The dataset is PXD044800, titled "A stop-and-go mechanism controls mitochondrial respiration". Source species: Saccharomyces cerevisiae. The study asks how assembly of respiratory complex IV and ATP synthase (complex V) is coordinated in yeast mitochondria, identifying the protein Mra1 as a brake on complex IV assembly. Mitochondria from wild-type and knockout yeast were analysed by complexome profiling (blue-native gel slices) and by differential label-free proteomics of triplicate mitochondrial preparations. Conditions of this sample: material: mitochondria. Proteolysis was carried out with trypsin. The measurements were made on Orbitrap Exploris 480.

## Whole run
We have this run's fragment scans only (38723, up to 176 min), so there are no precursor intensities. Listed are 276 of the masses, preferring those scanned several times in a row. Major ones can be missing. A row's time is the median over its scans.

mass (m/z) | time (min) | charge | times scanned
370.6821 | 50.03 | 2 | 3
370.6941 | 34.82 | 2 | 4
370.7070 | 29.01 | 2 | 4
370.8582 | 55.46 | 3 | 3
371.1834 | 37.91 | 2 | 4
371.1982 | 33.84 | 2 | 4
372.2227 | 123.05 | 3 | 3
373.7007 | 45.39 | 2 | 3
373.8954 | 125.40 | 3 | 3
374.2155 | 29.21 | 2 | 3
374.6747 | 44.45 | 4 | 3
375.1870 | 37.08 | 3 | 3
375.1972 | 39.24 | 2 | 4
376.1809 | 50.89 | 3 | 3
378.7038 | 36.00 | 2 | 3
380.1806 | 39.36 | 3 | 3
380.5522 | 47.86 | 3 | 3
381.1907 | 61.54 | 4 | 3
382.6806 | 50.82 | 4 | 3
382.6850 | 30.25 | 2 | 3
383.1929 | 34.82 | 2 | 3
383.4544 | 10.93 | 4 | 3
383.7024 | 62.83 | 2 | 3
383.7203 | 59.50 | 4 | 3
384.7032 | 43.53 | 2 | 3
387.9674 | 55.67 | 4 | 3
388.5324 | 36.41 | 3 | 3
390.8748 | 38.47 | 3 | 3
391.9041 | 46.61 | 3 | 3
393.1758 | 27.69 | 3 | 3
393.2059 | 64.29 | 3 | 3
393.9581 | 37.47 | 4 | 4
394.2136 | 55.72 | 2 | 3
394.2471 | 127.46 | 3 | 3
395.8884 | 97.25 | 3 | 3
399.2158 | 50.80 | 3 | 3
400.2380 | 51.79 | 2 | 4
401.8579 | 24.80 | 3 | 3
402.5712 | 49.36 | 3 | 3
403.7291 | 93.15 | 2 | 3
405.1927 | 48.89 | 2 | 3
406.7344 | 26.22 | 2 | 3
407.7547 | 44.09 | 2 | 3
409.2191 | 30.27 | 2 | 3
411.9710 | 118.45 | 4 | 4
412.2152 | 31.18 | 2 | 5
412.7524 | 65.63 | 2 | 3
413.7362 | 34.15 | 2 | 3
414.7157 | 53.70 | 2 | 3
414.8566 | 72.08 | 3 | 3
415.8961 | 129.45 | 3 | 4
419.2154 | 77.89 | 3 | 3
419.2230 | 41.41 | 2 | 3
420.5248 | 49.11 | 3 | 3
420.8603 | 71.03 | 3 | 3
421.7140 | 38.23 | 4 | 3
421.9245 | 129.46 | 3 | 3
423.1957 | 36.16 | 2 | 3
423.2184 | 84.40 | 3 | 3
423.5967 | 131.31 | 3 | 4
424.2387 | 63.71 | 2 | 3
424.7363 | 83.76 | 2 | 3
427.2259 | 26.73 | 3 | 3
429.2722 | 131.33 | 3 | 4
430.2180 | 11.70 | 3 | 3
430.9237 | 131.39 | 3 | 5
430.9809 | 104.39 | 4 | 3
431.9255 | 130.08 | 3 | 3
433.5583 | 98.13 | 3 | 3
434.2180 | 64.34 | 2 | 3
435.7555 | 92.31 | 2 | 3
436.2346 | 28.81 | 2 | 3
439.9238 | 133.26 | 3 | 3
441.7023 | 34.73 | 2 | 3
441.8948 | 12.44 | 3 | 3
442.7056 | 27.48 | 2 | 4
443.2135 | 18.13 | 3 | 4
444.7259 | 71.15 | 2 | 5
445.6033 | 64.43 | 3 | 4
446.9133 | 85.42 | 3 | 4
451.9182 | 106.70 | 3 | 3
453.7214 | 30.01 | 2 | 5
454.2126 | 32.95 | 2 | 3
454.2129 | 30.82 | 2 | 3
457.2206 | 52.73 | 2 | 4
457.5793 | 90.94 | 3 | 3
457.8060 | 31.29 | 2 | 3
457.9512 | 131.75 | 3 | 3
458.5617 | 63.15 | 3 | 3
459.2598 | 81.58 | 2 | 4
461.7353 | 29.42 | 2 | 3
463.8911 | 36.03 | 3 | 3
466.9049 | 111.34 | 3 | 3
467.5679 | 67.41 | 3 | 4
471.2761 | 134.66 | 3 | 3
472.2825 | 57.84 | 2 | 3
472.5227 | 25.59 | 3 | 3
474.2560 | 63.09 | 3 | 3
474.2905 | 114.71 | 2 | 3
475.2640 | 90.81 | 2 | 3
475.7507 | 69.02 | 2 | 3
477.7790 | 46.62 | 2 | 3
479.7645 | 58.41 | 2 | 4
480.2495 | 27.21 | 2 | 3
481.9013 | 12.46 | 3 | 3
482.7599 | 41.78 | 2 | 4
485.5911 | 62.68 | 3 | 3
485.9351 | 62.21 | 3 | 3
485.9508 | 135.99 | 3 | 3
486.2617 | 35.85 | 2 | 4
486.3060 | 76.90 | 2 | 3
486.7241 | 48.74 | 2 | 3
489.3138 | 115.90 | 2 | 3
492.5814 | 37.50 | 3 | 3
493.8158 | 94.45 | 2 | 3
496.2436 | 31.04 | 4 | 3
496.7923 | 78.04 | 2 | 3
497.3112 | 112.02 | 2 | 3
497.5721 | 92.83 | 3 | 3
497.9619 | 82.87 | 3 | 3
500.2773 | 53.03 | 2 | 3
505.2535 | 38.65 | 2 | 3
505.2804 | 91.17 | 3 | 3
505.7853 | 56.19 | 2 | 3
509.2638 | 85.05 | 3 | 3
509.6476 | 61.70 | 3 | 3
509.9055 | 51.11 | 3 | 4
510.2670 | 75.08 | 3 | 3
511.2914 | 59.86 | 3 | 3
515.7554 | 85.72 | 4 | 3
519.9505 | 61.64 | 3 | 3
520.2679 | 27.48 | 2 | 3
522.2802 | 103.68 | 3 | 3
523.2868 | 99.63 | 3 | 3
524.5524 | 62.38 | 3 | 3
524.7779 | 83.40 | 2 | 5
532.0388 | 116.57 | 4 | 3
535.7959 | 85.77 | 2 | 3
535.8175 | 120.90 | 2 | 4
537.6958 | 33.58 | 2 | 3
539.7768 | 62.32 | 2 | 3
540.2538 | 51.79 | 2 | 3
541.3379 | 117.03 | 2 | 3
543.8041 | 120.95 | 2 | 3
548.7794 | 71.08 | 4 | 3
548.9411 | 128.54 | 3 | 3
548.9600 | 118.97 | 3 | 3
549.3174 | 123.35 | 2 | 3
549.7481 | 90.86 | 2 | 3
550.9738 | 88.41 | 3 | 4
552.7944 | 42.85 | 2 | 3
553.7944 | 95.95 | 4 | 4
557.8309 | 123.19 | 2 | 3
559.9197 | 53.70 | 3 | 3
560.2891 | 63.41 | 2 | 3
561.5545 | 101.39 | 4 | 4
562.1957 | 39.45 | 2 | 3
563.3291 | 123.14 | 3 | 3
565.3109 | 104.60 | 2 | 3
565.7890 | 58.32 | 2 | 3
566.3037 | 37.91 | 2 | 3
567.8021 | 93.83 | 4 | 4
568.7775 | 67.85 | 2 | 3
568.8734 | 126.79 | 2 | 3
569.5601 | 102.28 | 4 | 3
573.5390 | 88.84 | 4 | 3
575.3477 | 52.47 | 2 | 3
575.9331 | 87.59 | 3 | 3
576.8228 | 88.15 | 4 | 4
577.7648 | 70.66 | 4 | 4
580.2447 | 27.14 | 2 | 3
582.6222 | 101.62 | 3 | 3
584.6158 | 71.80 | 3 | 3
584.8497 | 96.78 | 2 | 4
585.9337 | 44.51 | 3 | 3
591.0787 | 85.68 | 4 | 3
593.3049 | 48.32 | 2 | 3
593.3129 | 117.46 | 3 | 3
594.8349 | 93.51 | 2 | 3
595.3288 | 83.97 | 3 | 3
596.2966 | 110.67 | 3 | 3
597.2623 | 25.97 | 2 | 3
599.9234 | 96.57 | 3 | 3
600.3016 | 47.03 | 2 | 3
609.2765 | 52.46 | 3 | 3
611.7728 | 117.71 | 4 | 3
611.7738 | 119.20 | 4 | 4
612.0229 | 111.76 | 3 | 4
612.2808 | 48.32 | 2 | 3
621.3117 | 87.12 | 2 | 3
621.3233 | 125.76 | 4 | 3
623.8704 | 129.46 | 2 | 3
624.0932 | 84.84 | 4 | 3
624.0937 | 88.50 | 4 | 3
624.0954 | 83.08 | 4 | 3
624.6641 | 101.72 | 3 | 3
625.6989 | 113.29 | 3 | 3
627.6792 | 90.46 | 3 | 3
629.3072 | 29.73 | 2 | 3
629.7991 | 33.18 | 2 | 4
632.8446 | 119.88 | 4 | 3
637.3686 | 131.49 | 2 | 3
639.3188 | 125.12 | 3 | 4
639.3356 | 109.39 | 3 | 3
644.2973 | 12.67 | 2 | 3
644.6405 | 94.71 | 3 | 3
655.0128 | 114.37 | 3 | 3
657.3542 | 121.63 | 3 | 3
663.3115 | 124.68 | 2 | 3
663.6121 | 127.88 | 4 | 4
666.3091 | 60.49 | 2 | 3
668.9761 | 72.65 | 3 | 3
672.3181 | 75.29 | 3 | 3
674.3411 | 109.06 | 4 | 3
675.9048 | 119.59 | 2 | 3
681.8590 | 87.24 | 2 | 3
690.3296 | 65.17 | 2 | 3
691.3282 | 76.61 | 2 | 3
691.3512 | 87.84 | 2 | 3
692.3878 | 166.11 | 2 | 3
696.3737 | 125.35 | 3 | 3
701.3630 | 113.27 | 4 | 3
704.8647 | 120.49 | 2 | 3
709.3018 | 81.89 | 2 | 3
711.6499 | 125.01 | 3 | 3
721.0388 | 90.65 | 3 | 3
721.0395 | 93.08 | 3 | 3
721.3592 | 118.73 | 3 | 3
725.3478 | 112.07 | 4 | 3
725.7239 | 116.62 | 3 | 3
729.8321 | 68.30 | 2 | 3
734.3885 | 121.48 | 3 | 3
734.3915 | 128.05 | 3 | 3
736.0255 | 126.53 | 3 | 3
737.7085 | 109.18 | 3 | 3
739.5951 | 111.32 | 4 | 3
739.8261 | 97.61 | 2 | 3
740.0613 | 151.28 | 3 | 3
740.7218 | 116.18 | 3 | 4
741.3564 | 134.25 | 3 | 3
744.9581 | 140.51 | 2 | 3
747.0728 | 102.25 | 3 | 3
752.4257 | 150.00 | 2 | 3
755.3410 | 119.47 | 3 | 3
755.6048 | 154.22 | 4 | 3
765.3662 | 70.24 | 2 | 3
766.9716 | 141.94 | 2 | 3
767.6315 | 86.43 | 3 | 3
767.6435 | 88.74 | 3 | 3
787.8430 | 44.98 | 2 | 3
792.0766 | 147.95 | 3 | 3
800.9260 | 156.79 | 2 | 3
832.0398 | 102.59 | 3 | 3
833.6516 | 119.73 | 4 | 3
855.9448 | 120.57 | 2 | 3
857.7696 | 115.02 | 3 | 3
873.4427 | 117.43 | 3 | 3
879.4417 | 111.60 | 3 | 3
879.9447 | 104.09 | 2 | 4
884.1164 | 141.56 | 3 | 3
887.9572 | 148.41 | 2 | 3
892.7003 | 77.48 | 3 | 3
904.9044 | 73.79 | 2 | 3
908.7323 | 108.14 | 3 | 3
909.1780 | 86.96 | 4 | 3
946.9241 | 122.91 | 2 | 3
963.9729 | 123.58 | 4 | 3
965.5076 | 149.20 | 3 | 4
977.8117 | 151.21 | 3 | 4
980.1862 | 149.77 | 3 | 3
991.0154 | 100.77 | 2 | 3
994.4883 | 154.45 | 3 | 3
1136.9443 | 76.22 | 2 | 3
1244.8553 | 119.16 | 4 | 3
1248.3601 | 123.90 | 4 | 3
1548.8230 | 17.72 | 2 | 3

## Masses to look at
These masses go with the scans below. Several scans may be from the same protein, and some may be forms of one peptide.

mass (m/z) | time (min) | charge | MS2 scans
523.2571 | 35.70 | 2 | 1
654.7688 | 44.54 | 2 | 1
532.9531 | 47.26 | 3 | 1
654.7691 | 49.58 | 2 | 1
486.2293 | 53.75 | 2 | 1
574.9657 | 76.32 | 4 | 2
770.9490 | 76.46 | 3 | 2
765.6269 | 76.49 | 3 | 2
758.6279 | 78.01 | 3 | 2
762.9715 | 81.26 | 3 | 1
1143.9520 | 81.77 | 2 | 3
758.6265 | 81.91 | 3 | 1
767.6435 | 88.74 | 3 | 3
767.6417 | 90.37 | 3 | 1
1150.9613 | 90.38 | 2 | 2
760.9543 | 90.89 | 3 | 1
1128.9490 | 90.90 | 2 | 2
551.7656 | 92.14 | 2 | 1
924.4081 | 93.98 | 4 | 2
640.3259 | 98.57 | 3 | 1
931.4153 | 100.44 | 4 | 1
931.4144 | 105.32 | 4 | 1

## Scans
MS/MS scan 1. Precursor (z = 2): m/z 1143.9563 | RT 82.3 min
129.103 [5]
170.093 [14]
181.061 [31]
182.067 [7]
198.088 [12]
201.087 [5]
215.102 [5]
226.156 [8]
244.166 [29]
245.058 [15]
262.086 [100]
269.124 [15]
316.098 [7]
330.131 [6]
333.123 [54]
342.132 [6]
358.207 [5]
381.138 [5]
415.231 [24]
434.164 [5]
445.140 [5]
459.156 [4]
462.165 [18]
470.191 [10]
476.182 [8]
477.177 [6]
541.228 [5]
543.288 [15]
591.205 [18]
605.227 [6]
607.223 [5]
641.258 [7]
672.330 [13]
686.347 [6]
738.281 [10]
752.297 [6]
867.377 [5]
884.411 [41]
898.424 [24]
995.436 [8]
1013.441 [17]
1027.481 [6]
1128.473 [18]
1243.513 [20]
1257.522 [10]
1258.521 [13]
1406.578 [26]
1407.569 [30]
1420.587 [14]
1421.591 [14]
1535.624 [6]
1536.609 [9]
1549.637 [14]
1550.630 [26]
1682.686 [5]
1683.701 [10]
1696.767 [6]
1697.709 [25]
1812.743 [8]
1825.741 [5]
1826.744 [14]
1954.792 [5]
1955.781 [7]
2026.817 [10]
What each peak is:
y2 +PK 244.17
y3 +N 358.21
y4 +G 415.23
y5 +Q 543.29
y6 +E 672.33
y8 +PD 884.41
y9 +E 1013.44
y10 +D 1128.47
y11 +D 1243.51
y12 +Y 1406.58
y13 +E 1535.62
y14 +F 1682.69
y15 +E[Methyl] 1825.74
y16 +E 1954.79
b2 +NM[Oxidation] 262.09
b3 +A 333.12
b4 +E 462.17
b5 +E[Methyl] 605.23
b6 +F 752.30
y1-18 129.10
y2-18 226.16
y8-17 867.38
y9-18 995.44
b2-64 198.09
b2-17 245.06
b3-64 269.12
b3-17 316.10
b4-17 445.14
b5-64 541.23
internal-AE 201.09
internal-DEP 342.13
internal-PDEQ 470.19
y16 iso1 1955.78
Best match: NM[Oxidation]AEE[Methyl]FEYDDEPDEQGNPK
P(correct): 65%
Also possible: NM[Oxidation]AEEFEYD[Methyl]DEPDEQGNPK (prob. 10%); NM[Oxidation]AEEFE[Methyl]YDDEPDEQGNPK (prob. 10%); other (prob. 15%)
The site of the modification is ambiguous.
From: Cytochrome c1, heme protein, mitochondrial (CYT1, P07143)

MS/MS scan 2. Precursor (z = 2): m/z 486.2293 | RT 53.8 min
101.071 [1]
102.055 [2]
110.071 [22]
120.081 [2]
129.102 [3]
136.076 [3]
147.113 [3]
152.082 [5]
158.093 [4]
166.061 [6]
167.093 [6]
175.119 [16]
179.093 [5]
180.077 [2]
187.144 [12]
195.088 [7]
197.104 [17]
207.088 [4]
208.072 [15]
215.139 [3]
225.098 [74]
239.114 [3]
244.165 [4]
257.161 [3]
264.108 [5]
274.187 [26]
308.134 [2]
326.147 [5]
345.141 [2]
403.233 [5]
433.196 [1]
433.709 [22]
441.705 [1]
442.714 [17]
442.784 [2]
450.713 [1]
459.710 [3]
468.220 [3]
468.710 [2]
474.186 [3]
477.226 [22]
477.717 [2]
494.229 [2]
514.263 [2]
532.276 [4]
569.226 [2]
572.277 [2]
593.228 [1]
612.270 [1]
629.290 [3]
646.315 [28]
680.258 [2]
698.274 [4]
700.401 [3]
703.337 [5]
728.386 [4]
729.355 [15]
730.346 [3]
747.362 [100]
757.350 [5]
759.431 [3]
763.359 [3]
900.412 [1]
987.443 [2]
What each peak is:
y1 +R 175.12
y2 +V 274.19
y3 +E 403.23
y4 +E 532.28
y5 +N 646.32
y6 +T 747.36
y7^2+ +H 442.71
b2 +SH 225.10
b3 +T 326.15
b5 +NE 569.23
b6 +E 698.27
y1-17 158.09
y2-17 257.16
y4-18 514.26
y5-17 629.29
y6-18 729.36
y7-18^2+ 433.71
b2-18 207.09
b3-18 308.13
b6-18 680.26
a2 197.10
precursor-18^2+ 477.23
precursor-17^2+ 477.72
internal-HT 239.11
internal-TNE 345.14
internal-TNEE 474.19
immonium E 102.06
immonium H 110.07
Best match: SHTNEEVR
P(correct): 99%
From: Cytochrome c1, heme protein, mitochondrial (CYT1, P07143)

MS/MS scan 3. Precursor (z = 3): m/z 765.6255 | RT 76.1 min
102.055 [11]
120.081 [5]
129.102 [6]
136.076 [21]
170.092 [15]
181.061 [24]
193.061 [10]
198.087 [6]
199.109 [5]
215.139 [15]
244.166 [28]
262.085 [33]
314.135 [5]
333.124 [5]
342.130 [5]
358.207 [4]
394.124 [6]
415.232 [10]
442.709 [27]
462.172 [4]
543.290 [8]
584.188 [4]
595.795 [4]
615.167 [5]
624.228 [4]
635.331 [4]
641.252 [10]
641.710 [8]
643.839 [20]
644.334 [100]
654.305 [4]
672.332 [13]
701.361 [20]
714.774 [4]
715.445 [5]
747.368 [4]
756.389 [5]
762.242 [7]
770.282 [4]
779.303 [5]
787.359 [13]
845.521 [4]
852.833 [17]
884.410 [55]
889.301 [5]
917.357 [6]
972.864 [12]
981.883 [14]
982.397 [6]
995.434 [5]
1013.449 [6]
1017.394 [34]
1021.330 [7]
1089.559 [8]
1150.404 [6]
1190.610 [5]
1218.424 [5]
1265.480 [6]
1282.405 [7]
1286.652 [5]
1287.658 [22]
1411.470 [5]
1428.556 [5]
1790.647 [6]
What each peak is:
y2 +PK 244.17
y3 +N 358.21
y4 +G 415.23
y5 +Q 543.29
y6 +E 672.33
y7 +D 787.36
y8 +P 884.41
y8^2+ 442.71
y9 +E 1013.45
y11 +D[Cation:Na]D 1265.48
y12 +Y 1428.56
y12^2+ 714.77
y13^2+ +E 779.30
y14^2+ +F 852.83
y15^2+ +E 917.36
y16^2+ +E 981.88
y17^2+ +A 1017.39
b2 +NM[Oxidation] 262.09
b3 +A 333.12
b4 +E 462.17
b10 1282.41
b11 +E 1411.47
y1-18 129.10
y9-18 995.43
y13-18^2+ 770.28
y16-18^2+ 972.86
b2-64 198.09
b10-64 1218.42
internal-DEP 342.13
internal-PDEQGN 641.25
immonium E 102.06
immonium F 120.08
immonium Y 136.08
Best match: NM[Oxidation]AEEFEYDDEPDEQGNPK and a sodium ion in place of a proton (+21.982 Da), position not fixed by the fragments
P(correct): 90%
From: Cytochrome c1, heme protein, mitochondrial (CYT1, P07143)

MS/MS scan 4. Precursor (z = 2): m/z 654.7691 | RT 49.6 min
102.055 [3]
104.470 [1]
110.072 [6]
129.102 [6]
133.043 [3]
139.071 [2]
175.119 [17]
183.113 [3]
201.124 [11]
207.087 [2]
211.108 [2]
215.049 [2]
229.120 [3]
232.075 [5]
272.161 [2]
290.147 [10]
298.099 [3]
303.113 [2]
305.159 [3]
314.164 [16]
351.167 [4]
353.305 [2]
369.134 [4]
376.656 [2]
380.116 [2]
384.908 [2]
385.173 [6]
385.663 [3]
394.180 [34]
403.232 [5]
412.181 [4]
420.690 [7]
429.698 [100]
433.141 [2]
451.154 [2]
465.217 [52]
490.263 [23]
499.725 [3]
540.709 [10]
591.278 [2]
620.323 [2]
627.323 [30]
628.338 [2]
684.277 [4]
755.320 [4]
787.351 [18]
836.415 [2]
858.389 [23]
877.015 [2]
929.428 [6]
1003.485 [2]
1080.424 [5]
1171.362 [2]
What each peak is:
y1 +R 175.12
y2 +D 290.15
y3 +L 403.23
y4 +S 490.26
y5 +H 627.32
y5^2+ 314.16
y6 +C[Carbamidomethyl] 787.35
y6^2+ 394.18
y7 +A 858.39
y7^2+ 429.70
y8 +A 929.43
y8^2+ 465.22
y9 +C[Trioxidation] 1080.42
y9^2+ 540.71
b2 +EV 229.12
b3 +C[Trioxidation] 380.12
b4 +A 451.15
y5-18^2+ 305.16
y6-18^2+ 385.17
y6-17^2+ 385.66
y7-18^2+ 420.69
b2-18 211.11
b4-18 433.14
a1 102.06
a2 201.12
internal-AC[Carbamidomethyl] 232.08
internal-C[Carbamidomethyl]H 298.10
internal-AAC[Carbamidomethyl] 303.11
internal-AC[Carbamidomethyl]H 369.13
immonium H 110.07
immonium C(cam) 133.04
Best match: EVC[Trioxidation]AAC[Carbamidomethyl]HSLDR
P(correct): 90%
From: Cytochrome c1, heme protein, mitochondrial (CYT1, P07143)

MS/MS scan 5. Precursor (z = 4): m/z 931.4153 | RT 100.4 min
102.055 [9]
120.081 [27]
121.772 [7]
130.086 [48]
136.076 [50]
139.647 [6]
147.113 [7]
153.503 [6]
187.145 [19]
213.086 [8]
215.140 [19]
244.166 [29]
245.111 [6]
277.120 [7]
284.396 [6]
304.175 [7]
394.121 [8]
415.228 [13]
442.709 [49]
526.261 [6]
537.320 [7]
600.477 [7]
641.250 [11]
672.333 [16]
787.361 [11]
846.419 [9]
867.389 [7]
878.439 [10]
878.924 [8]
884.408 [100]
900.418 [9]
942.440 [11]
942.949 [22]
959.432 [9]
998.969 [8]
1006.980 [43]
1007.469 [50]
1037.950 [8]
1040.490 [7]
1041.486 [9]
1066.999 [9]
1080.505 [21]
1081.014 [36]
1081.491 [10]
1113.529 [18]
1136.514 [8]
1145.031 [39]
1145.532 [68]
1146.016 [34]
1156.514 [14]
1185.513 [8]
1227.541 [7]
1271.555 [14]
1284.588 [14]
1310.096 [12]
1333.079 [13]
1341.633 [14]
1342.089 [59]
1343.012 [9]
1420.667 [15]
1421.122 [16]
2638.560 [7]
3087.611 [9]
What each peak is: no assignments
Best match: none found

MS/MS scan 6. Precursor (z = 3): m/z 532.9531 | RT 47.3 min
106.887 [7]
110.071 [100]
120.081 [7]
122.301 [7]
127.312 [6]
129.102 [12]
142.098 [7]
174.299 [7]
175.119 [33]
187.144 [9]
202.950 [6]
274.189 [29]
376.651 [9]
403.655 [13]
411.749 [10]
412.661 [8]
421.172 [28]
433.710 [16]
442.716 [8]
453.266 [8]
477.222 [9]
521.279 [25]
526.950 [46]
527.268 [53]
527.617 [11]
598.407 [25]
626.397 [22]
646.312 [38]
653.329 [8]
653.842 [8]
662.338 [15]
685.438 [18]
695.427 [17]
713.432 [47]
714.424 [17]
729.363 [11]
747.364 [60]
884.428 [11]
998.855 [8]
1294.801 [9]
Relative to scan 2, the neutral mass is about 625.39 Da heavier. The peaks in common include scan 2's y1, y2, y5, y6 and y7^2+.
What each peak is:
y1 +R 175.12
y2 +V 274.19
y5 +NEE 646.31
y6 +T 747.36
y7 +H 884.43
y7^2+ 442.72
b6 626.40
b7 +S 713.43
b12^2+ 662.34
y6-18 729.36
y7-18^2+ 433.71
y8-18^2+ 477.22
b7-18 695.43
b12-18^2+ 653.33
a6 598.41
a7 685.44
precursor-18^3+ 526.95
immonium H 110.07
Best match: RTLVGVSHTNEEVR
P(correct): 90%
From: Cytochrome c1, heme protein, mitochondrial (CYT1, P07143)

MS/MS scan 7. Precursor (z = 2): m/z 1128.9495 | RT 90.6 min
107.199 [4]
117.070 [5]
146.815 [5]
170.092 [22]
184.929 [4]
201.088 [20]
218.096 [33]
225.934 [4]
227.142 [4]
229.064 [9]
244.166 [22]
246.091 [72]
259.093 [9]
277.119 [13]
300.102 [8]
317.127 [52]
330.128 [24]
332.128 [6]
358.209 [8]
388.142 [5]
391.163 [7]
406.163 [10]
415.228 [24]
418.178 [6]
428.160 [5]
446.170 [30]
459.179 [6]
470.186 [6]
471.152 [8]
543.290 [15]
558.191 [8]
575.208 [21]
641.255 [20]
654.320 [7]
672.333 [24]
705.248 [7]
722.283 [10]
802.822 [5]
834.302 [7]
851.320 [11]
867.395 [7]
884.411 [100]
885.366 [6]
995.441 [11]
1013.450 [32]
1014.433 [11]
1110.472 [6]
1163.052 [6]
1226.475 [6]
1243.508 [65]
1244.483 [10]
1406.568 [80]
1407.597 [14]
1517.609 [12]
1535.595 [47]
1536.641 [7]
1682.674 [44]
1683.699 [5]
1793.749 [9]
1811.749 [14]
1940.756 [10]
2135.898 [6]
Relative to scan 3, this peptide measures about 37.97 Da lighter. Shared peaks include that scan's y2, y3, y4, y5, y6, y8 and y9.
What each peak is:
y2 +PK 244.17
y3 +N 358.21
y4 +G 415.23
y5 +Q 543.29
y6 +E 672.33
y8 +PD 884.41
y9 +E 1013.45
y11 +DD 1243.51
y12 +Y 1406.57
y13 +E 1535.60
y14 +F 1682.67
y15 +E 1811.75
y16 +E 1940.76
b2 +NM 246.09
b3 +A 317.13
b4 +E 446.17
b5 +E 575.21
b6 +F 722.28
b7 +E 851.32
y2-17 227.14
y6-18 654.32
y8-17 867.40
y9-18 995.44
y10-18 1110.47
y11-17 1226.48
y13-18 1517.61
b2-17 229.06
b3-17 300.10
b4-18 428.16
b5-17 558.19
b6-17 705.25
b7-17 834.30
a2 218.10
a4 418.18
internal-AE 201.09
internal-EE 259.09
internal-EF 277.12
internal-AEE 330.13
internal-MAE 332.13
internal-EEF 406.16
internal-PDEQ 470.19
internal-PDEQGN 641.26
Best match: NMAEEFEYDDEPDEQGNPK
P(correct): 99%
From: Cytochrome c1, heme protein, mitochondrial (CYT1, P07143)

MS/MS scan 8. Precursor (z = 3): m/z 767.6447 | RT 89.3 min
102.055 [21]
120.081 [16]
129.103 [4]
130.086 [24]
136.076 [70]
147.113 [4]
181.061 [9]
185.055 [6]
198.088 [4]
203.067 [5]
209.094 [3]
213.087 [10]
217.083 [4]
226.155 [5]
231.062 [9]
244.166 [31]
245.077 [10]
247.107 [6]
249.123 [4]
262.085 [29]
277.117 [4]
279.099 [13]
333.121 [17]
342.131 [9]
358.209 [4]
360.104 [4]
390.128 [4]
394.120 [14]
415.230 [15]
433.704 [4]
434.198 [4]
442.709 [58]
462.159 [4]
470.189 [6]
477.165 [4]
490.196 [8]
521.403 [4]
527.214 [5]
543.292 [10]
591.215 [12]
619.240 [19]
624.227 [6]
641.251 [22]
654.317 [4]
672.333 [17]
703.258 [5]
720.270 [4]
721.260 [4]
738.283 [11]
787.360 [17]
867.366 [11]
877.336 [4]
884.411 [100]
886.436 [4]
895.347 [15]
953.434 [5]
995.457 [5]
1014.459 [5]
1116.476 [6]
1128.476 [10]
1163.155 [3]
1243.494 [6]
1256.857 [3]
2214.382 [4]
Against scan 3, this peptide measures about 6.06 Da heavier. Recurring here: that scan's y2, y3, y4, y5, y6, y7, y8 and y8^2+.
What each peak is:
y1 +K 147.11
y2 +P 244.17
y3 +N 358.21
y4 +G 415.23
y5 +Q 543.29
y6 +E 672.33
y7 +D 787.36
y8 +P 884.41
y8^2+ 442.71
y10 +DE 1128.48
y11 +D 1243.49
b2 +NM[Oxidation] 262.09
b3 +A 333.12
b5 +E[Methyl]E[Methyl] 619.24
b7 +FE 895.35
y1-18 129.10
y1-17 130.09
y2-18 226.16
y6-18 654.32
y8-18^2+ 433.70
y8-17^2+ 434.20
y9-18 995.46
b2-64 198.09
b7-18 877.34
internal-DD-28 203.07
internal-PD 213.09
internal-DE-28 217.08
internal-DD 231.06
internal-DE 245.08
internal-FE-28 249.12
internal-FE 277.12
internal-YD 279.10
internal-DEP 342.13
internal-DDE 360.10
internal-PDEQ 470.19
internal-PDEQG 527.21
internal-PDEQGN 641.25
immonium E 102.06
immonium F 120.08
immonium Y 136.08
Best match: NM[Oxidation]AE[Methyl]E[Methyl]FEYDDEPDEQGNPK
P(correct): 60%
Also possible: NM[Oxidation]AEEFE[Methyl]YD[Methyl]DEPDEQGNPK (prob. 10%); NM[Oxidation]AEE[Methyl]FE[Methyl]YDDEPDEQGNPK (prob. 10%); other (prob. 20%)
The site of the modification is ambiguous.
From: Cytochrome c1, heme protein, mitochondrial (CYT1, P07143)

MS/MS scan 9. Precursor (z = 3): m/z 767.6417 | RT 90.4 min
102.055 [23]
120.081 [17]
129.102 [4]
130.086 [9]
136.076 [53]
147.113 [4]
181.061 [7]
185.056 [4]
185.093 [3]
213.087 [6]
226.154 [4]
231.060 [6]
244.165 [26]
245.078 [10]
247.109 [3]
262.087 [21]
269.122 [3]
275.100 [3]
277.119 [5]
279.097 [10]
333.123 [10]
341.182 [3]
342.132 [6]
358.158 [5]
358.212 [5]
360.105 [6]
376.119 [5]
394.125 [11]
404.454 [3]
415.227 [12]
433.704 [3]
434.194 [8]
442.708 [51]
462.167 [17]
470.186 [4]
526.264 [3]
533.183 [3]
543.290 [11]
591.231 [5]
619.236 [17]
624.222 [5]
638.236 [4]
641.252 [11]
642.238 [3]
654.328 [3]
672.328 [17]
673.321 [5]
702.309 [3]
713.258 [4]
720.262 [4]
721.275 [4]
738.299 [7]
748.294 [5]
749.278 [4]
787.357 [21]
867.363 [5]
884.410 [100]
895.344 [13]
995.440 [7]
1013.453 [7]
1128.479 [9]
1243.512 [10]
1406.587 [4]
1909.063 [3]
Compared with scan 3, this peptide measures about 6.05 Da heavier. Recurring here: that scan's y3, y4, y5, y6, y7, y8, y8^2+ and y9.
What each peak is:
y1 +K 147.11
y2 +P 244.17
y3 +N 358.21
y4 +G 415.23
y5 +Q 543.29
y6 +E 672.33
y7 +D 787.36
y8 +P 884.41
y8^2+ 442.71
y9 +E 1013.45
y10 +D 1128.48
y11 +D 1243.51
y12 +Y 1406.59
b2 +NM[Oxidation] 262.09
b3 +A 333.12
b5 +E[Methyl]E[Methyl] 619.24
b7 +FE 895.34
y1-18 129.10
y1-17 130.09
y2-18 226.15
y3-17 341.18
y5-17 526.26
y6-18 654.33
y8-18^2+ 433.70
y8-17^2+ 434.19
y9-18 995.44
b3-64 269.12
b6-64 702.31
b6-18 748.29
b6-17 749.28
internal-PD-28 185.09
internal-PD 213.09
internal-DD 231.06
internal-DE 245.08
internal-FE 277.12
internal-YD 279.10
internal-DEP 342.13
internal-AE[Methyl]E[Methyl] 358.16
internal-DDE 360.11
internal-YDD 394.13
internal-PDEQ 470.19
internal-PDEQGN 641.25
immonium E 102.06
immonium F 120.08
immonium Y 136.08
Best match: NM[Oxidation]AE[Methyl]E[Methyl]FEYDDEPDEQGNPK
P(correct): 85%
Also possible: other (prob. 15%)
From: Cytochrome c1, heme protein, mitochondrial (CYT1, P07143)

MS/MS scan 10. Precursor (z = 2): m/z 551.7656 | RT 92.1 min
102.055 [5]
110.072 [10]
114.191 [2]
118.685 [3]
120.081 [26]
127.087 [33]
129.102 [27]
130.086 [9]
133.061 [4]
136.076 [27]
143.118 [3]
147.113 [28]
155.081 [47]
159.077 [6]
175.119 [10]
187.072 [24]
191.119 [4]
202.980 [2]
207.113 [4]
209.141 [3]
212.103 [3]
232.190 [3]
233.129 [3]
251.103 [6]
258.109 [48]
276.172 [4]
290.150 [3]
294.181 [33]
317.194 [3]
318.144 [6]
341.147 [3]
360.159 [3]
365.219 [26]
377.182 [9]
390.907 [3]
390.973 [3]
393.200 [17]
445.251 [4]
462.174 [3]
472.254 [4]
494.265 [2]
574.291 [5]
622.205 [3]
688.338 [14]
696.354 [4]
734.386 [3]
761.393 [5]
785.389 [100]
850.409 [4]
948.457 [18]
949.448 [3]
What each peak is:
y1 +R 175.12
y3 +AA 317.19
y4 +Q 445.25
y5 +E 574.29
y6 +N 688.34
y7 +P 785.39
y7^2+ 393.20
y8 +Y 948.46
b2 +GP 155.08
b3 +Y 318.14
a2 127.09
a3 290.15
internal-PN 212.10
internal-EQ 258.11
internal-PNE 341.15
immonium E 102.06
immonium Y 136.08
Best match: GPYPNEQAAR
P(correct): 99%
From: Cytochrome c1, heme protein, mitochondrial (CYT1, P07143)

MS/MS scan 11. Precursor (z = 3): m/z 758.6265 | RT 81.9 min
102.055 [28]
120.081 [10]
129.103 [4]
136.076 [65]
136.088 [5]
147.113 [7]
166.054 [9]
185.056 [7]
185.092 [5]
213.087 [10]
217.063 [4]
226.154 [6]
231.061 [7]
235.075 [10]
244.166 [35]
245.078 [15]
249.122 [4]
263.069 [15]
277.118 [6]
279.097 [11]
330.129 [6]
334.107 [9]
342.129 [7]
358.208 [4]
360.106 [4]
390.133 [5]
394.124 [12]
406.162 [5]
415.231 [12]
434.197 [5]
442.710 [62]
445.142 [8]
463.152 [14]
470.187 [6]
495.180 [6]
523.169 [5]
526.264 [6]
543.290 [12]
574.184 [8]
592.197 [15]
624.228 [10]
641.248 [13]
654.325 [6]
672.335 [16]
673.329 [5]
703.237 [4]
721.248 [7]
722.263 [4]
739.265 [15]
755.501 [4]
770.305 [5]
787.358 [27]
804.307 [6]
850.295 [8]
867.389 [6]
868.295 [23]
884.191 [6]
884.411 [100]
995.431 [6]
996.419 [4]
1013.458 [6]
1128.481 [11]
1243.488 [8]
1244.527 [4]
Against scan 7, the neutral mass is about 16.97 Da heavier. Shared peaks include that scan's y2, y3, y4, y5, y6, y8, y9 and y11. Moved by the same mass: scan 7's b2 to 263.07, b3 to 334.11, b4 to 463.15, b6 to 739.27, b7 to 868.30.
What each peak is:
y1 +K 147.11
y2 +P 244.17
y3 +N 358.21
y4 +G 415.23
y5 +Q 543.29
y6 +E 672.34
y7 +D 787.36
y8 +P 884.41
y8^2+ 442.71
y9 +E 1013.46
y10 +D 1128.48
y11 +D 1243.49
b2 +N[Deamidated]M[Oxidation] 263.07
b3 +A 334.11
b4 +E 463.15
b5 +E 592.20
b6 +F 739.27
b7 +E 868.30
y1-18 129.10
y2-18 226.15
y5-17 526.26
y6-18 654.33
y8-17 867.39
y8-17^2+ 434.20
y9-18 995.43
y9-17 996.42
b4-18 445.14
b5-18 574.18
b6-18 721.25
b7-64 804.31
b7-18 850.30
a2 235.08
internal-PD-28 185.09
internal-PD 213.09
internal-DD 231.06
internal-DE 245.08
internal-EF-28 249.12
internal-EF 277.12
internal-YD 279.10
internal-AEE 330.13
internal-DEP 342.13
internal-DDE 360.11
internal-YDD 394.12
internal-EEF 406.16
internal-PDEQ 470.19
internal-EYDD 523.17
immonium E 102.06
immonium F 120.08
immonium Y 136.08
Best match: N[Deamidated]M[Oxidation]AEEFEYDDEPDEQGNPK
P(correct): 99%
From: Cytochrome c1, heme protein, mitochondrial (CYT1, P07143)

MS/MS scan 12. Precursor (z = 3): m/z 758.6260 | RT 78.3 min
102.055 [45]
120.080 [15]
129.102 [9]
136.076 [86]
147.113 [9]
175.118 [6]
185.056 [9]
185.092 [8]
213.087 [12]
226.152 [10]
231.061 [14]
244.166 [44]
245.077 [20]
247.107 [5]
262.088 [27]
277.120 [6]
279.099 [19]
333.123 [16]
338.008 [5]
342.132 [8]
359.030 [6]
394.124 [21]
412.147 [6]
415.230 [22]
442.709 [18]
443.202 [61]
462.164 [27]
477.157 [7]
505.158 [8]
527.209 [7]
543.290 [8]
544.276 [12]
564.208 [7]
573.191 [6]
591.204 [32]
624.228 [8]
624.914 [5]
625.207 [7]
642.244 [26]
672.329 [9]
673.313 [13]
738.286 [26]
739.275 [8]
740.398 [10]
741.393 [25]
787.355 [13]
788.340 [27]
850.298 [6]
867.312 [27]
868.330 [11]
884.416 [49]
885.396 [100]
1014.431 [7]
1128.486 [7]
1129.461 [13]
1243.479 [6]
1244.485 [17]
Same precursor as scan 11, but 4 min earlier. A modification may sit on another residue here, which would move the fragments between the two sites. Shared peaks include scan 11's y1, y2 and y4.
What each peak is:
y1 +K 147.11
y2 +P 244.17
y4 +GN 415.23
y5 +Q[Deamidated] 544.28
y6 +E 673.31
y7 +D 788.34
y8 +P 885.40
y8^2+ 443.20
y9 +E 1014.43
y10 +D 1129.46
y11 +D 1244.49
b2 +NM[Oxidation] 262.09
b3 +A 333.12
b4 +E 462.16
b5 +E 591.20
b6 +F 738.29
b7 +E 867.31
y1-18 129.10
b5-64 527.21
b5-18 573.19
b7-17 850.30
internal-PD-28 185.09
internal-PD 213.09
internal-DD 231.06
internal-DE 245.08
internal-EF 277.12
internal-YD 279.10
internal-DEP 342.13
internal-YDD 394.12
immonium E 102.06
immonium F 120.08
immonium Y 136.08
Best match: NM[Oxidation]AEEFEYDDEPDEQ[Deamidated]GNPK
P(correct): 90%
From: Cytochrome c1, heme protein, mitochondrial (CYT1, P07143)

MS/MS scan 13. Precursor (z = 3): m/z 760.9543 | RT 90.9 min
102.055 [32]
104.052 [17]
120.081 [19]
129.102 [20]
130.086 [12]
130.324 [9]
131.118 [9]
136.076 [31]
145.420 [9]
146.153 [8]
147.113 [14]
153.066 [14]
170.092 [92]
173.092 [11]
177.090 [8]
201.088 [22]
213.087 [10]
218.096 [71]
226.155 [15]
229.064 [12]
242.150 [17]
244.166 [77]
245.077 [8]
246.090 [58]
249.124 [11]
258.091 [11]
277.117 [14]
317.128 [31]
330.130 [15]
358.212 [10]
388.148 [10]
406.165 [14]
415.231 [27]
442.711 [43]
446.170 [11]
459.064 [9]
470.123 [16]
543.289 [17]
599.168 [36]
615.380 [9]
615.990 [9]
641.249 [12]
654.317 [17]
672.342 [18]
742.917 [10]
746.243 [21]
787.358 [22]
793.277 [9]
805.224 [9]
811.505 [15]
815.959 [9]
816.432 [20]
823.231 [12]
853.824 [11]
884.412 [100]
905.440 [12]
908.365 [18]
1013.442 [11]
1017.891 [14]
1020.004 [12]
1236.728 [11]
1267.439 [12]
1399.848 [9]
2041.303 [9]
Compared with scan 7, the neutral mass is about 23.96 Da heavier. Shared peaks include that scan's b3, y2, y3, y4, y5, y6, y8 and y9. Shifted by that mass: that scan's b4 to 470.12, b5 to 599.17, b6 to 746.24.
What each peak is:
y1 +K 147.11
y2 +P 244.17
y3 +N 358.21
y4 +G 415.23
y5 +Q 543.29
y6 +E 672.34
y7 +D 787.36
y8 +P 884.41
y8^2+ 442.71
y9 +E 1013.44
b2 +NM 246.09
b3 +A 317.13
b4 +E[Cation:Al] 470.12
b5 +E 599.17
b6 +F 746.24
y1-18 129.10
y1-17 130.09
y2-18 226.16
y6-18 654.32
b2-17 229.06
a2 218.10
internal-PD 213.09
internal-DE 245.08
internal-EF-28 249.12
internal-EF 277.12
internal-PDEQGN 641.25
immonium E 102.06
immonium M 104.05
immonium F 120.08
immonium Y 136.08
Best match: NMAEEFEYDDEPDEQGNPK and an aluminium ion in place of three protons (+23.958 Da), position not fixed by the fragments
P(correct): 90%
From: Cytochrome c1, heme protein, mitochondrial (CYT1, P07143)

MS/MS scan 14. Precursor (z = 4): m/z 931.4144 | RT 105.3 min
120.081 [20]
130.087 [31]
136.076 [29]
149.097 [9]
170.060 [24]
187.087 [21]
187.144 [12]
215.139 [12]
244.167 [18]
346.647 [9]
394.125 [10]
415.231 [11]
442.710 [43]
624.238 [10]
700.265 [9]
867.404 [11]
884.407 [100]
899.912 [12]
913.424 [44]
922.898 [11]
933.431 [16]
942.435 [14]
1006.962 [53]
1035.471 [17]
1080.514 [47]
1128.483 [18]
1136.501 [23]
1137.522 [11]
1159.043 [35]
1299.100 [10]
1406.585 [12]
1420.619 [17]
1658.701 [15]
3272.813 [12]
What each peak is: no assignments
Best match: unidentified

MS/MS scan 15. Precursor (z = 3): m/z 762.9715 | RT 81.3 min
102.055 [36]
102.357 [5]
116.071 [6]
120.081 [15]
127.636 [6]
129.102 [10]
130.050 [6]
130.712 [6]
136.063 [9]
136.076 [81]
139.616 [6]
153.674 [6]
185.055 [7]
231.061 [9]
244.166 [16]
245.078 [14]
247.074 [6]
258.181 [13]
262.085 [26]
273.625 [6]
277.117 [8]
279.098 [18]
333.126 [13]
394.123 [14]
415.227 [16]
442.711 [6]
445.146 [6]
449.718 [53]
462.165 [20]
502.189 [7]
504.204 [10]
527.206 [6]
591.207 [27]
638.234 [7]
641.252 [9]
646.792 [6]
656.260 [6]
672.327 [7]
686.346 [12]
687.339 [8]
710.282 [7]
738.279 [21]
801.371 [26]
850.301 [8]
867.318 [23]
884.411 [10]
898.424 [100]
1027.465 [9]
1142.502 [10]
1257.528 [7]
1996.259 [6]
Relative to scan 9, this peptide measures about 14.01 Da lighter. Recurring here: that scan's b2, b3, y2 and y4.
What each peak is:
y2 +PK 244.17
y4 +GN 415.23
y6 +E[Methyl]Q 686.35
y7 +D 801.37
y8 +P 898.42
y8^2+ 449.72
y9 +E 1027.47
y10 +D 1142.50
y11 +D 1257.53
b2 +NM[Oxidation] 262.09
b3 +A 333.13
b4 +E 462.17
b5 +E 591.21
b6 +F 738.28
b7 +E 867.32
y1-18 129.10
b4-17 445.15
b5-64 527.21
b7-17 850.30
a6 710.28
internal-DD 231.06
internal-DE 245.08
internal-EF 277.12
internal-YD 279.10
internal-YDD 394.12
immonium E 102.06
immonium F 120.08
immonium Y 136.08
Best match: NM[Oxidation]AEEFEYDDEPDE[Methyl]QGNPK
P(correct): 75%
Also possible: NM[Oxidation]AEEFEYDDEPD[Methyl]EQGNPK (prob. 15%)
The site of the modification is ambiguous.
From: Cytochrome c1, heme protein, mitochondrial (CYT1, P07143)

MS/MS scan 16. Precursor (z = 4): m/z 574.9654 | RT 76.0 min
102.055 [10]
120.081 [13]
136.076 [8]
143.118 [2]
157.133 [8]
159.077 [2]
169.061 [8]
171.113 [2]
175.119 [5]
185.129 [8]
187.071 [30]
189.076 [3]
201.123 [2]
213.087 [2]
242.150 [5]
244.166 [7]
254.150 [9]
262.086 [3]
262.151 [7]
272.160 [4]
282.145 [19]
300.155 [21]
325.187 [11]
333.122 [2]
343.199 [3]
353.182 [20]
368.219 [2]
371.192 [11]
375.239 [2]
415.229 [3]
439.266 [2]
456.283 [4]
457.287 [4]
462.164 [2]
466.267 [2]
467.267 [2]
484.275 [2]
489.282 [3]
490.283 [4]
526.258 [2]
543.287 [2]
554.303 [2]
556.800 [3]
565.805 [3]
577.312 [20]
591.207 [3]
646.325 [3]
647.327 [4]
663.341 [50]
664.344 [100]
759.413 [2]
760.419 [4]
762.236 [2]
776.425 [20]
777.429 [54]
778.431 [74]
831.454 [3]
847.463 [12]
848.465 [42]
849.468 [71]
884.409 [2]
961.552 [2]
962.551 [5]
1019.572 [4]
What each peak is:
y2 +PK 244.17
y4 +GN 415.23
y5 +Q 543.29
y8 +PDE 884.41
b2 +NM[Oxidation] 262.09
b3 +A 333.12
b4 +E 462.16
b6 +E[Cation:Al]F 762.24
y5-17 526.26
immonium E 102.06
immonium F 120.08
immonium Y 136.08
Best match: NM[Oxidation]AEEFEYDDEPDEQGNPK + an aluminium ion in place of three protons (+23.958 Da) (site open)
P(correct): 40%
Also possible: other (prob. 60%)
From: Cytochrome c1, heme protein, mitochondrial (CYT1, P07143), if the peptide is right

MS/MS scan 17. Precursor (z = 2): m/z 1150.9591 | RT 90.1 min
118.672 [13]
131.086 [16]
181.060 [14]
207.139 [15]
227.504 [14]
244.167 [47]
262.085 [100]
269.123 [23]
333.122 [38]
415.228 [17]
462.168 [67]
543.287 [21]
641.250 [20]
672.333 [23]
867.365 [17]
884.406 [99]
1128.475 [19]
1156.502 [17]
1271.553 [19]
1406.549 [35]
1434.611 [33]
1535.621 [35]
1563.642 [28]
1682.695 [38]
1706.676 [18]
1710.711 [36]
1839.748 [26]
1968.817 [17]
What each peak is: no assignments
Best match: no reliable match

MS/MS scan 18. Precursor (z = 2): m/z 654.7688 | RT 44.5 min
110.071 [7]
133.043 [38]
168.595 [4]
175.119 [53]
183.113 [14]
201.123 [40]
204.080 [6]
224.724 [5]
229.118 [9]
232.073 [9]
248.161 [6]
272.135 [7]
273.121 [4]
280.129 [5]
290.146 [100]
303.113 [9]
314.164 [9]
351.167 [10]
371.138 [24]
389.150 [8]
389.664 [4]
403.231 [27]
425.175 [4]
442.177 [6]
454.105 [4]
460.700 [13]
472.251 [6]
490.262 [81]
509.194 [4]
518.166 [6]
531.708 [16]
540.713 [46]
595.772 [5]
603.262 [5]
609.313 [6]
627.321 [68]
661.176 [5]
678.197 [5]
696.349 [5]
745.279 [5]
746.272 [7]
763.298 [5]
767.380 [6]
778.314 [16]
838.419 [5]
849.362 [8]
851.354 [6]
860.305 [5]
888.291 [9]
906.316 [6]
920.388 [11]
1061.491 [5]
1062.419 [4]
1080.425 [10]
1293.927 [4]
Same precursor as scan 4, but 5 min earlier. A modification may sit on another residue here, which would move the fragments between the two sites. Shared peaks include that scan's y1, y2, y3, y4, y5, y5^2+, y9 and y9^2+.
What each peak is:
y1 +R 175.12
y2 +D 290.15
y3 +L 403.23
y4 +S 490.26
y5 +H 627.32
y5^2+ 314.16
y6 +C[Trioxidation] 778.31
y6^2+ 389.66
y7 +A 849.36
y7^2+ 425.18
y8 +A 920.39
y8^2+ 460.70
y9 +C[Carbamidomethyl] 1080.43
y9^2+ 540.71
b2 +EV 229.12
b3 +C[Carbamidomethyl] 389.15
b8 906.32
y2-18 272.14
y2-17 273.12
y4-18 472.25
y5-18 609.31
y9-18 1062.42
y9-18^2+ 531.71
b3-18 371.14
b4-18 442.18
b8-18 888.29
a2 201.12
internal-C[Carbamidomethyl]A-28 204.08
internal-C[Carbamidomethyl]A 232.07
internal-C[Carbamidomethyl]AA 303.11
internal-C[Carbamidomethyl]AAC[Trioxidation] 454.11
immonium H 110.07
immonium C(cam) 133.04
Best match: EVC[Carbamidomethyl]AAC[Trioxidation]HSLDR
P(correct): 90%
From: Cytochrome c1, heme protein, mitochondrial (CYT1, P07143)

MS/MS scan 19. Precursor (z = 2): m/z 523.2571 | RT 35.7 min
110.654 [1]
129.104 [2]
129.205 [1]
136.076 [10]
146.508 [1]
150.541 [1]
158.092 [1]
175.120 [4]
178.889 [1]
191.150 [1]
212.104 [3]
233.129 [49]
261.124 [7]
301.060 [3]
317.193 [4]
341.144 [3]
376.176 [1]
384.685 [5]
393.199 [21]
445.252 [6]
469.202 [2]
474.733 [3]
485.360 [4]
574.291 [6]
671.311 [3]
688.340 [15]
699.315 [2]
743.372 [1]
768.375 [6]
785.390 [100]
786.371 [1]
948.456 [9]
Compared with scan 10, this peptide measures about 57.02 Da lighter. Recurring here: that scan's y1, y3, y4, y5, y6, y7, y7^2+ and y8. Moved by the same mass: scan 10's b3 to 261.12 (b2 here).
What each peak is:
y1 +R 175.12
y3 +AA 317.19
y4 +Q 445.25
y5 +E 574.29
y6 +N 688.34
y7 +P 785.39
y7^2+ 393.20
y8 +Y 948.46
y8^2+ 474.73
b2 +PY 261.12
y1-17 158.09
y6-17 671.31
y7-17^2+ 384.69
a2 233.13
internal-PN 212.10
internal-PNE 341.14
internal-PNEQ 469.20
immonium Y 136.08
Best match: PYPNEQAAR
P(correct): 99%
From: Cytochrome c1, heme protein, mitochondrial (CYT1, P07143)

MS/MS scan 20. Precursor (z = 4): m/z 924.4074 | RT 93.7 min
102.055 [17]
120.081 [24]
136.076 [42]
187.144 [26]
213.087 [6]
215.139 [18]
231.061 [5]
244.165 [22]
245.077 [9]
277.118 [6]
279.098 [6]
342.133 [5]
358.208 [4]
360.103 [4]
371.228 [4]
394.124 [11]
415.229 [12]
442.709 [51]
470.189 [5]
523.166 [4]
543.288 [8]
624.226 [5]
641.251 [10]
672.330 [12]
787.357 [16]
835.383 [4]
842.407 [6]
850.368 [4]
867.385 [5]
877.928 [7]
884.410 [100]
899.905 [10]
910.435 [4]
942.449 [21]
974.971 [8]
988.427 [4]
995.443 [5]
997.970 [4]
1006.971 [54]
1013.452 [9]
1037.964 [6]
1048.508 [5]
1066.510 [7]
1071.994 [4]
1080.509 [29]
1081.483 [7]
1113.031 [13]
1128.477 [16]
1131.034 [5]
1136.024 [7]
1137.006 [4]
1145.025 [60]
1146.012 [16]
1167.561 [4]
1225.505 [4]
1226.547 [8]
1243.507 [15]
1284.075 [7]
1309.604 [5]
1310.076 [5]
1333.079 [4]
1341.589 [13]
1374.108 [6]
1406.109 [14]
Relative to scan 9, the neutral mass is about 1393.70 Da heavier. Shared peaks include scan 9's y5, y6, y7, y8, y8^2+, y9, y10 and y11.
What each peak is:
y2 +PK 244.17
y3 +N 358.21
y4 +G 415.23
y5 +Q 543.29
y6 +E 672.33
y7 +D 787.36
y8 +P 884.41
y8^2+ 442.71
y9 +E 1013.45
y10 +D 1128.48
y11 +D 1243.51
b2 +TL 215.14
b4 +VG 371.23
b11 1167.56
b15^2+ 842.41
b16^2+ +A 877.93
b17^2+ +E 942.45
b18^2+ +E 1006.97
b19^2+ +F 1080.51
b20^2+ +E 1145.03
b21^2+ +Y 1226.55
b22^2+ +D 1284.08
b23^2+ +D 1341.59
b24^2+ +E 1406.11
y8-17 867.39
y9-18 995.44
y11-18 1225.51
b18-18^2+ 997.97
b19-17^2+ 1071.99
b20-18^2+ 1136.02
b23-17^2+ 1333.08
a2 187.14
internal-PD 213.09
internal-DD 231.06
internal-DE 245.08
internal-EF 277.12
internal-YD 279.10
internal-DDE 360.10
internal-YDD 394.12
internal-PDEQ 470.19
internal-EYDD 523.17
internal-PDEQGN 641.25
immonium E 102.06
immonium F 120.08
immonium Y 136.08
Best match: TLVGVSHTNEEVRNM[Oxidation]AEEFEYDDEPDEQGNPK
P(correct): 99%
From: Cytochrome c1, heme protein, mitochondrial (CYT1, P07143)

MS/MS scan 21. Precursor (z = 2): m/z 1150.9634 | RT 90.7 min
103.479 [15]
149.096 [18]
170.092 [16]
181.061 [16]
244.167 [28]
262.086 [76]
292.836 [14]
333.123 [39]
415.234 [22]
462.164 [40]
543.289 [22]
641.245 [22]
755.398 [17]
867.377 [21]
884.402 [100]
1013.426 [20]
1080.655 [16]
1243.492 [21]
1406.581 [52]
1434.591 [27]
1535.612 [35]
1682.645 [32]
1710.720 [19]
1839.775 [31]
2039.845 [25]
What each peak is:
y2 +PK 244.17
y4 +GN 415.23
y5 +Q 543.29
y8 +PDE 884.40
y11 +DDE 1243.49
y12 +Y 1406.58
y15 +E[Methyl]FE[Methyl] 1839.78
y17 +AE 2039.85
b2 +NM[Oxidation] 262.09
b3 +A 333.12
b4 +E 462.16
y8-17 867.38
Best match: NM[Oxidation]AEE[Methyl]FE[Methyl]YDDEPDEQGNPK
P(correct): 25%
Also possible: NM[Oxidation]AEEFEYD[Methyl]DE[Methyl]PDEQGNPK (prob. 15%); NM[Oxidation]AEEFEYDD[Methyl]E[Methyl]PDEQGNPK (prob. 15%); NM[Oxidation]AEEFEYD[Methyl]D[Methyl]EPDEQGNPK (prob. 10%); other (prob. 35%)
The site of the modification is ambiguous.
From: Cytochrome c1, heme protein, mitochondrial (CYT1, P07143), if the peptide is right

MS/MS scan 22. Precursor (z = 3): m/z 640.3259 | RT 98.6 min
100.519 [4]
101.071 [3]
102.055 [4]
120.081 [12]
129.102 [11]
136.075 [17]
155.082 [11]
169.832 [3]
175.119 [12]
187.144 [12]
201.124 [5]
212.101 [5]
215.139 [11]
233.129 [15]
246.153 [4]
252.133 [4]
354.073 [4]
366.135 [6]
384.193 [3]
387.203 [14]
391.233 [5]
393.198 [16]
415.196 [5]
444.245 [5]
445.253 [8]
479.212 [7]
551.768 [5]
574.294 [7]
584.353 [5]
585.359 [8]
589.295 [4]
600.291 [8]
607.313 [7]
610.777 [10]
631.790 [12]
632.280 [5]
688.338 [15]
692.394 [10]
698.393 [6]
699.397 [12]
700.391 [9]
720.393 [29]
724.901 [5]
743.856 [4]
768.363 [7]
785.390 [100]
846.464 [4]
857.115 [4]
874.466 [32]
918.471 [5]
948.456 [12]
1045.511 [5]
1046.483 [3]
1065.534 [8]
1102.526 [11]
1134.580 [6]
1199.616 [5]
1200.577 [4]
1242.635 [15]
Relative to scan 10, this peptide measures about 816.44 Da heavier. Shared peaks include that scan's y1, y4, y5, y6, y7, y7^2+ and y8. Moved by the same mass: that scan's b3 to 1134.58 (b10 here).
What each peak is:
y1 +R 175.12
y2 +A 246.15
y4 +QA 445.25
y5 +E 574.29
y6 +N 688.34
y7 +P 785.39
y7^2+ 393.20
y8 +Y 948.46
y9 +P 1045.51
y10 +G 1102.53
y10^2+ 551.77
y11^2+ +P 600.29
b4 444.25
b5 +Y 607.31
b6 +I 720.39
b8 +PG 874.47
b10 +PY 1134.58
y7-17 768.36
y7-18^2+ 384.19
b5-18 589.30
a6 692.39
internal-PG 155.08
internal-LS 201.12
internal-PN 212.10
internal-PGP 252.13
internal-PGPY 415.20
internal-LSDY 479.21
immonium Q 101.07
immonium E 102.06
immonium Y 136.08
Best match: KLSDYIPGPYPNEQAAR
P(correct): 99%
From: Cytochrome c1, heme protein, mitochondrial (CYT1, P07143)

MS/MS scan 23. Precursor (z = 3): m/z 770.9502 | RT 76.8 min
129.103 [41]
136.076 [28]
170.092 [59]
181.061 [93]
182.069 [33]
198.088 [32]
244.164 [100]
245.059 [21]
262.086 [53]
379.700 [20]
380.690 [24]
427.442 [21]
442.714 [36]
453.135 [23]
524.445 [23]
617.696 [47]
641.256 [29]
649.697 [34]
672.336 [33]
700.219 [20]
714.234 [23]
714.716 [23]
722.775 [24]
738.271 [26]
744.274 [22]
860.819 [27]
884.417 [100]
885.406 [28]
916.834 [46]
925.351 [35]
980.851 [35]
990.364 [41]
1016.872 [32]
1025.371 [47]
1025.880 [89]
What each peak is:
y2 +PK 244.16
y6 672.34
y8 +PD 884.42
y8^2+ 442.71
y12^2+ 722.78
y14^2+ +FE 860.82
y15^2+ +E 925.35
y17^2+ +AE 1025.37
b2 +NM[Oxidation] 262.09
b6 738.27
y1-18 129.10
y15-17^2+ 916.83
y16-18^2+ 980.85
y17-17^2+ 1016.87
b2-64 198.09
b2-17 245.06
internal-PDEQGN 641.26
immonium Y 136.08
y17^2+ iso1 1025.88
Best match: NM[Oxidation]AEEFEYDDEPDEQGNPK and a potassium ion in place of a proton (+37.956 Da), position not fixed by the fragments
P(correct): 40%
Also possible: other (prob. 60%)
From: Cytochrome c1, heme protein, mitochondrial (CYT1, P07143), if the peptide is right

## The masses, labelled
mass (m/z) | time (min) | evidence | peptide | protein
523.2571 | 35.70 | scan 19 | PYPNEQAAR | CYT1
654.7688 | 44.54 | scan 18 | EVC[Carbamidomethyl]AAC[Trioxidation]HSLDR | CYT1
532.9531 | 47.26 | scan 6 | RTLVGVSHTNEEVR | CYT1
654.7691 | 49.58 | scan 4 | EVC[Trioxidation]AAC[Carbamidomethyl]HSLDR | CYT1
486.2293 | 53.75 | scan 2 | SHTNEEVR | CYT1
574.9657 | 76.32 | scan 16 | NM[Oxidation]AEEFEYDDEPDEQGNPK plus an aluminium ion in place of three protons (+23.958 Da), site not determined (only a guess) | CYT1, if the peptide is right
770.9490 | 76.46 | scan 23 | NM[Oxidation]AEEFEYDDEPDEQGNPK and a potassium ion in place of a proton (+37.956 Da), position not fixed by the fragments (only a guess) | CYT1, if the peptide is right
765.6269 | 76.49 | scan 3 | NM[Oxidation]AEEFEYDDEPDEQGNPK with a sodium ion in place of a proton (+21.982 Da) (unlocalised) | CYT1
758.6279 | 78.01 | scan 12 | NM[Oxidation]AEEFEYDDEPDEQ[Deamidated]GNPK | CYT1
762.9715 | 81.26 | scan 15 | NM[Oxidation]AEEFEYDDEPDE[Methyl]QGNPK (site uncertain) | CYT1
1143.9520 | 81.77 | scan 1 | NM[Oxidation]AEE[Methyl]FEYDDEPDEQGNPK (site uncertain) | CYT1
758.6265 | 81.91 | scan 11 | N[Deamidated]M[Oxidation]AEEFEYDDEPDEQGNPK | CYT1
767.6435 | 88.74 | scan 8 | NM[Oxidation]AE[Methyl]E[Methyl]FEYDDEPDEQGNPK (site uncertain) | CYT1
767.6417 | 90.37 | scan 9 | NM[Oxidation]AE[Methyl]E[Methyl]FEYDDEPDEQGNPK | CYT1
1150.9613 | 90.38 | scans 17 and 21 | NM[Oxidation]AEE[Methyl]FE[Methyl]YDDEPDEQGNPK (only a guess) | CYT1, if the peptide is right
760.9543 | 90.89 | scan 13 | NMAEEFEYDDEPDEQGNPK and an aluminium ion in place of three protons (+23.958 Da), position not fixed by the fragments | CYT1
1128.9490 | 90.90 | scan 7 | NMAEEFEYDDEPDEQGNPK | CYT1
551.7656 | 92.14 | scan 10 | GPYPNEQAAR | CYT1
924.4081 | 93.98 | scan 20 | TLVGVSHTNEEVRNM[Oxidation]AEEFEYDDEPDEQGNPK | CYT1
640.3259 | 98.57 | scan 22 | KLSDYIPGPYPNEQAAR | CYT1
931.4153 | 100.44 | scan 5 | unknown | -
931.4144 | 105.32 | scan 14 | unknown | -

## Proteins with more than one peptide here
- Scans 1, 2, 3, 4, 6, 7, 8, 9, 10, 11, 12, 13, 15, 18, 19, 20 and 22: 8 peptides of Cytochrome c1, heme protein, mitochondrial (CYT1, P07143). These scans cover residues 99-109, 113-145 and 150-166 of its 309 residues. Scans 16, 21 and 23 may belong here too.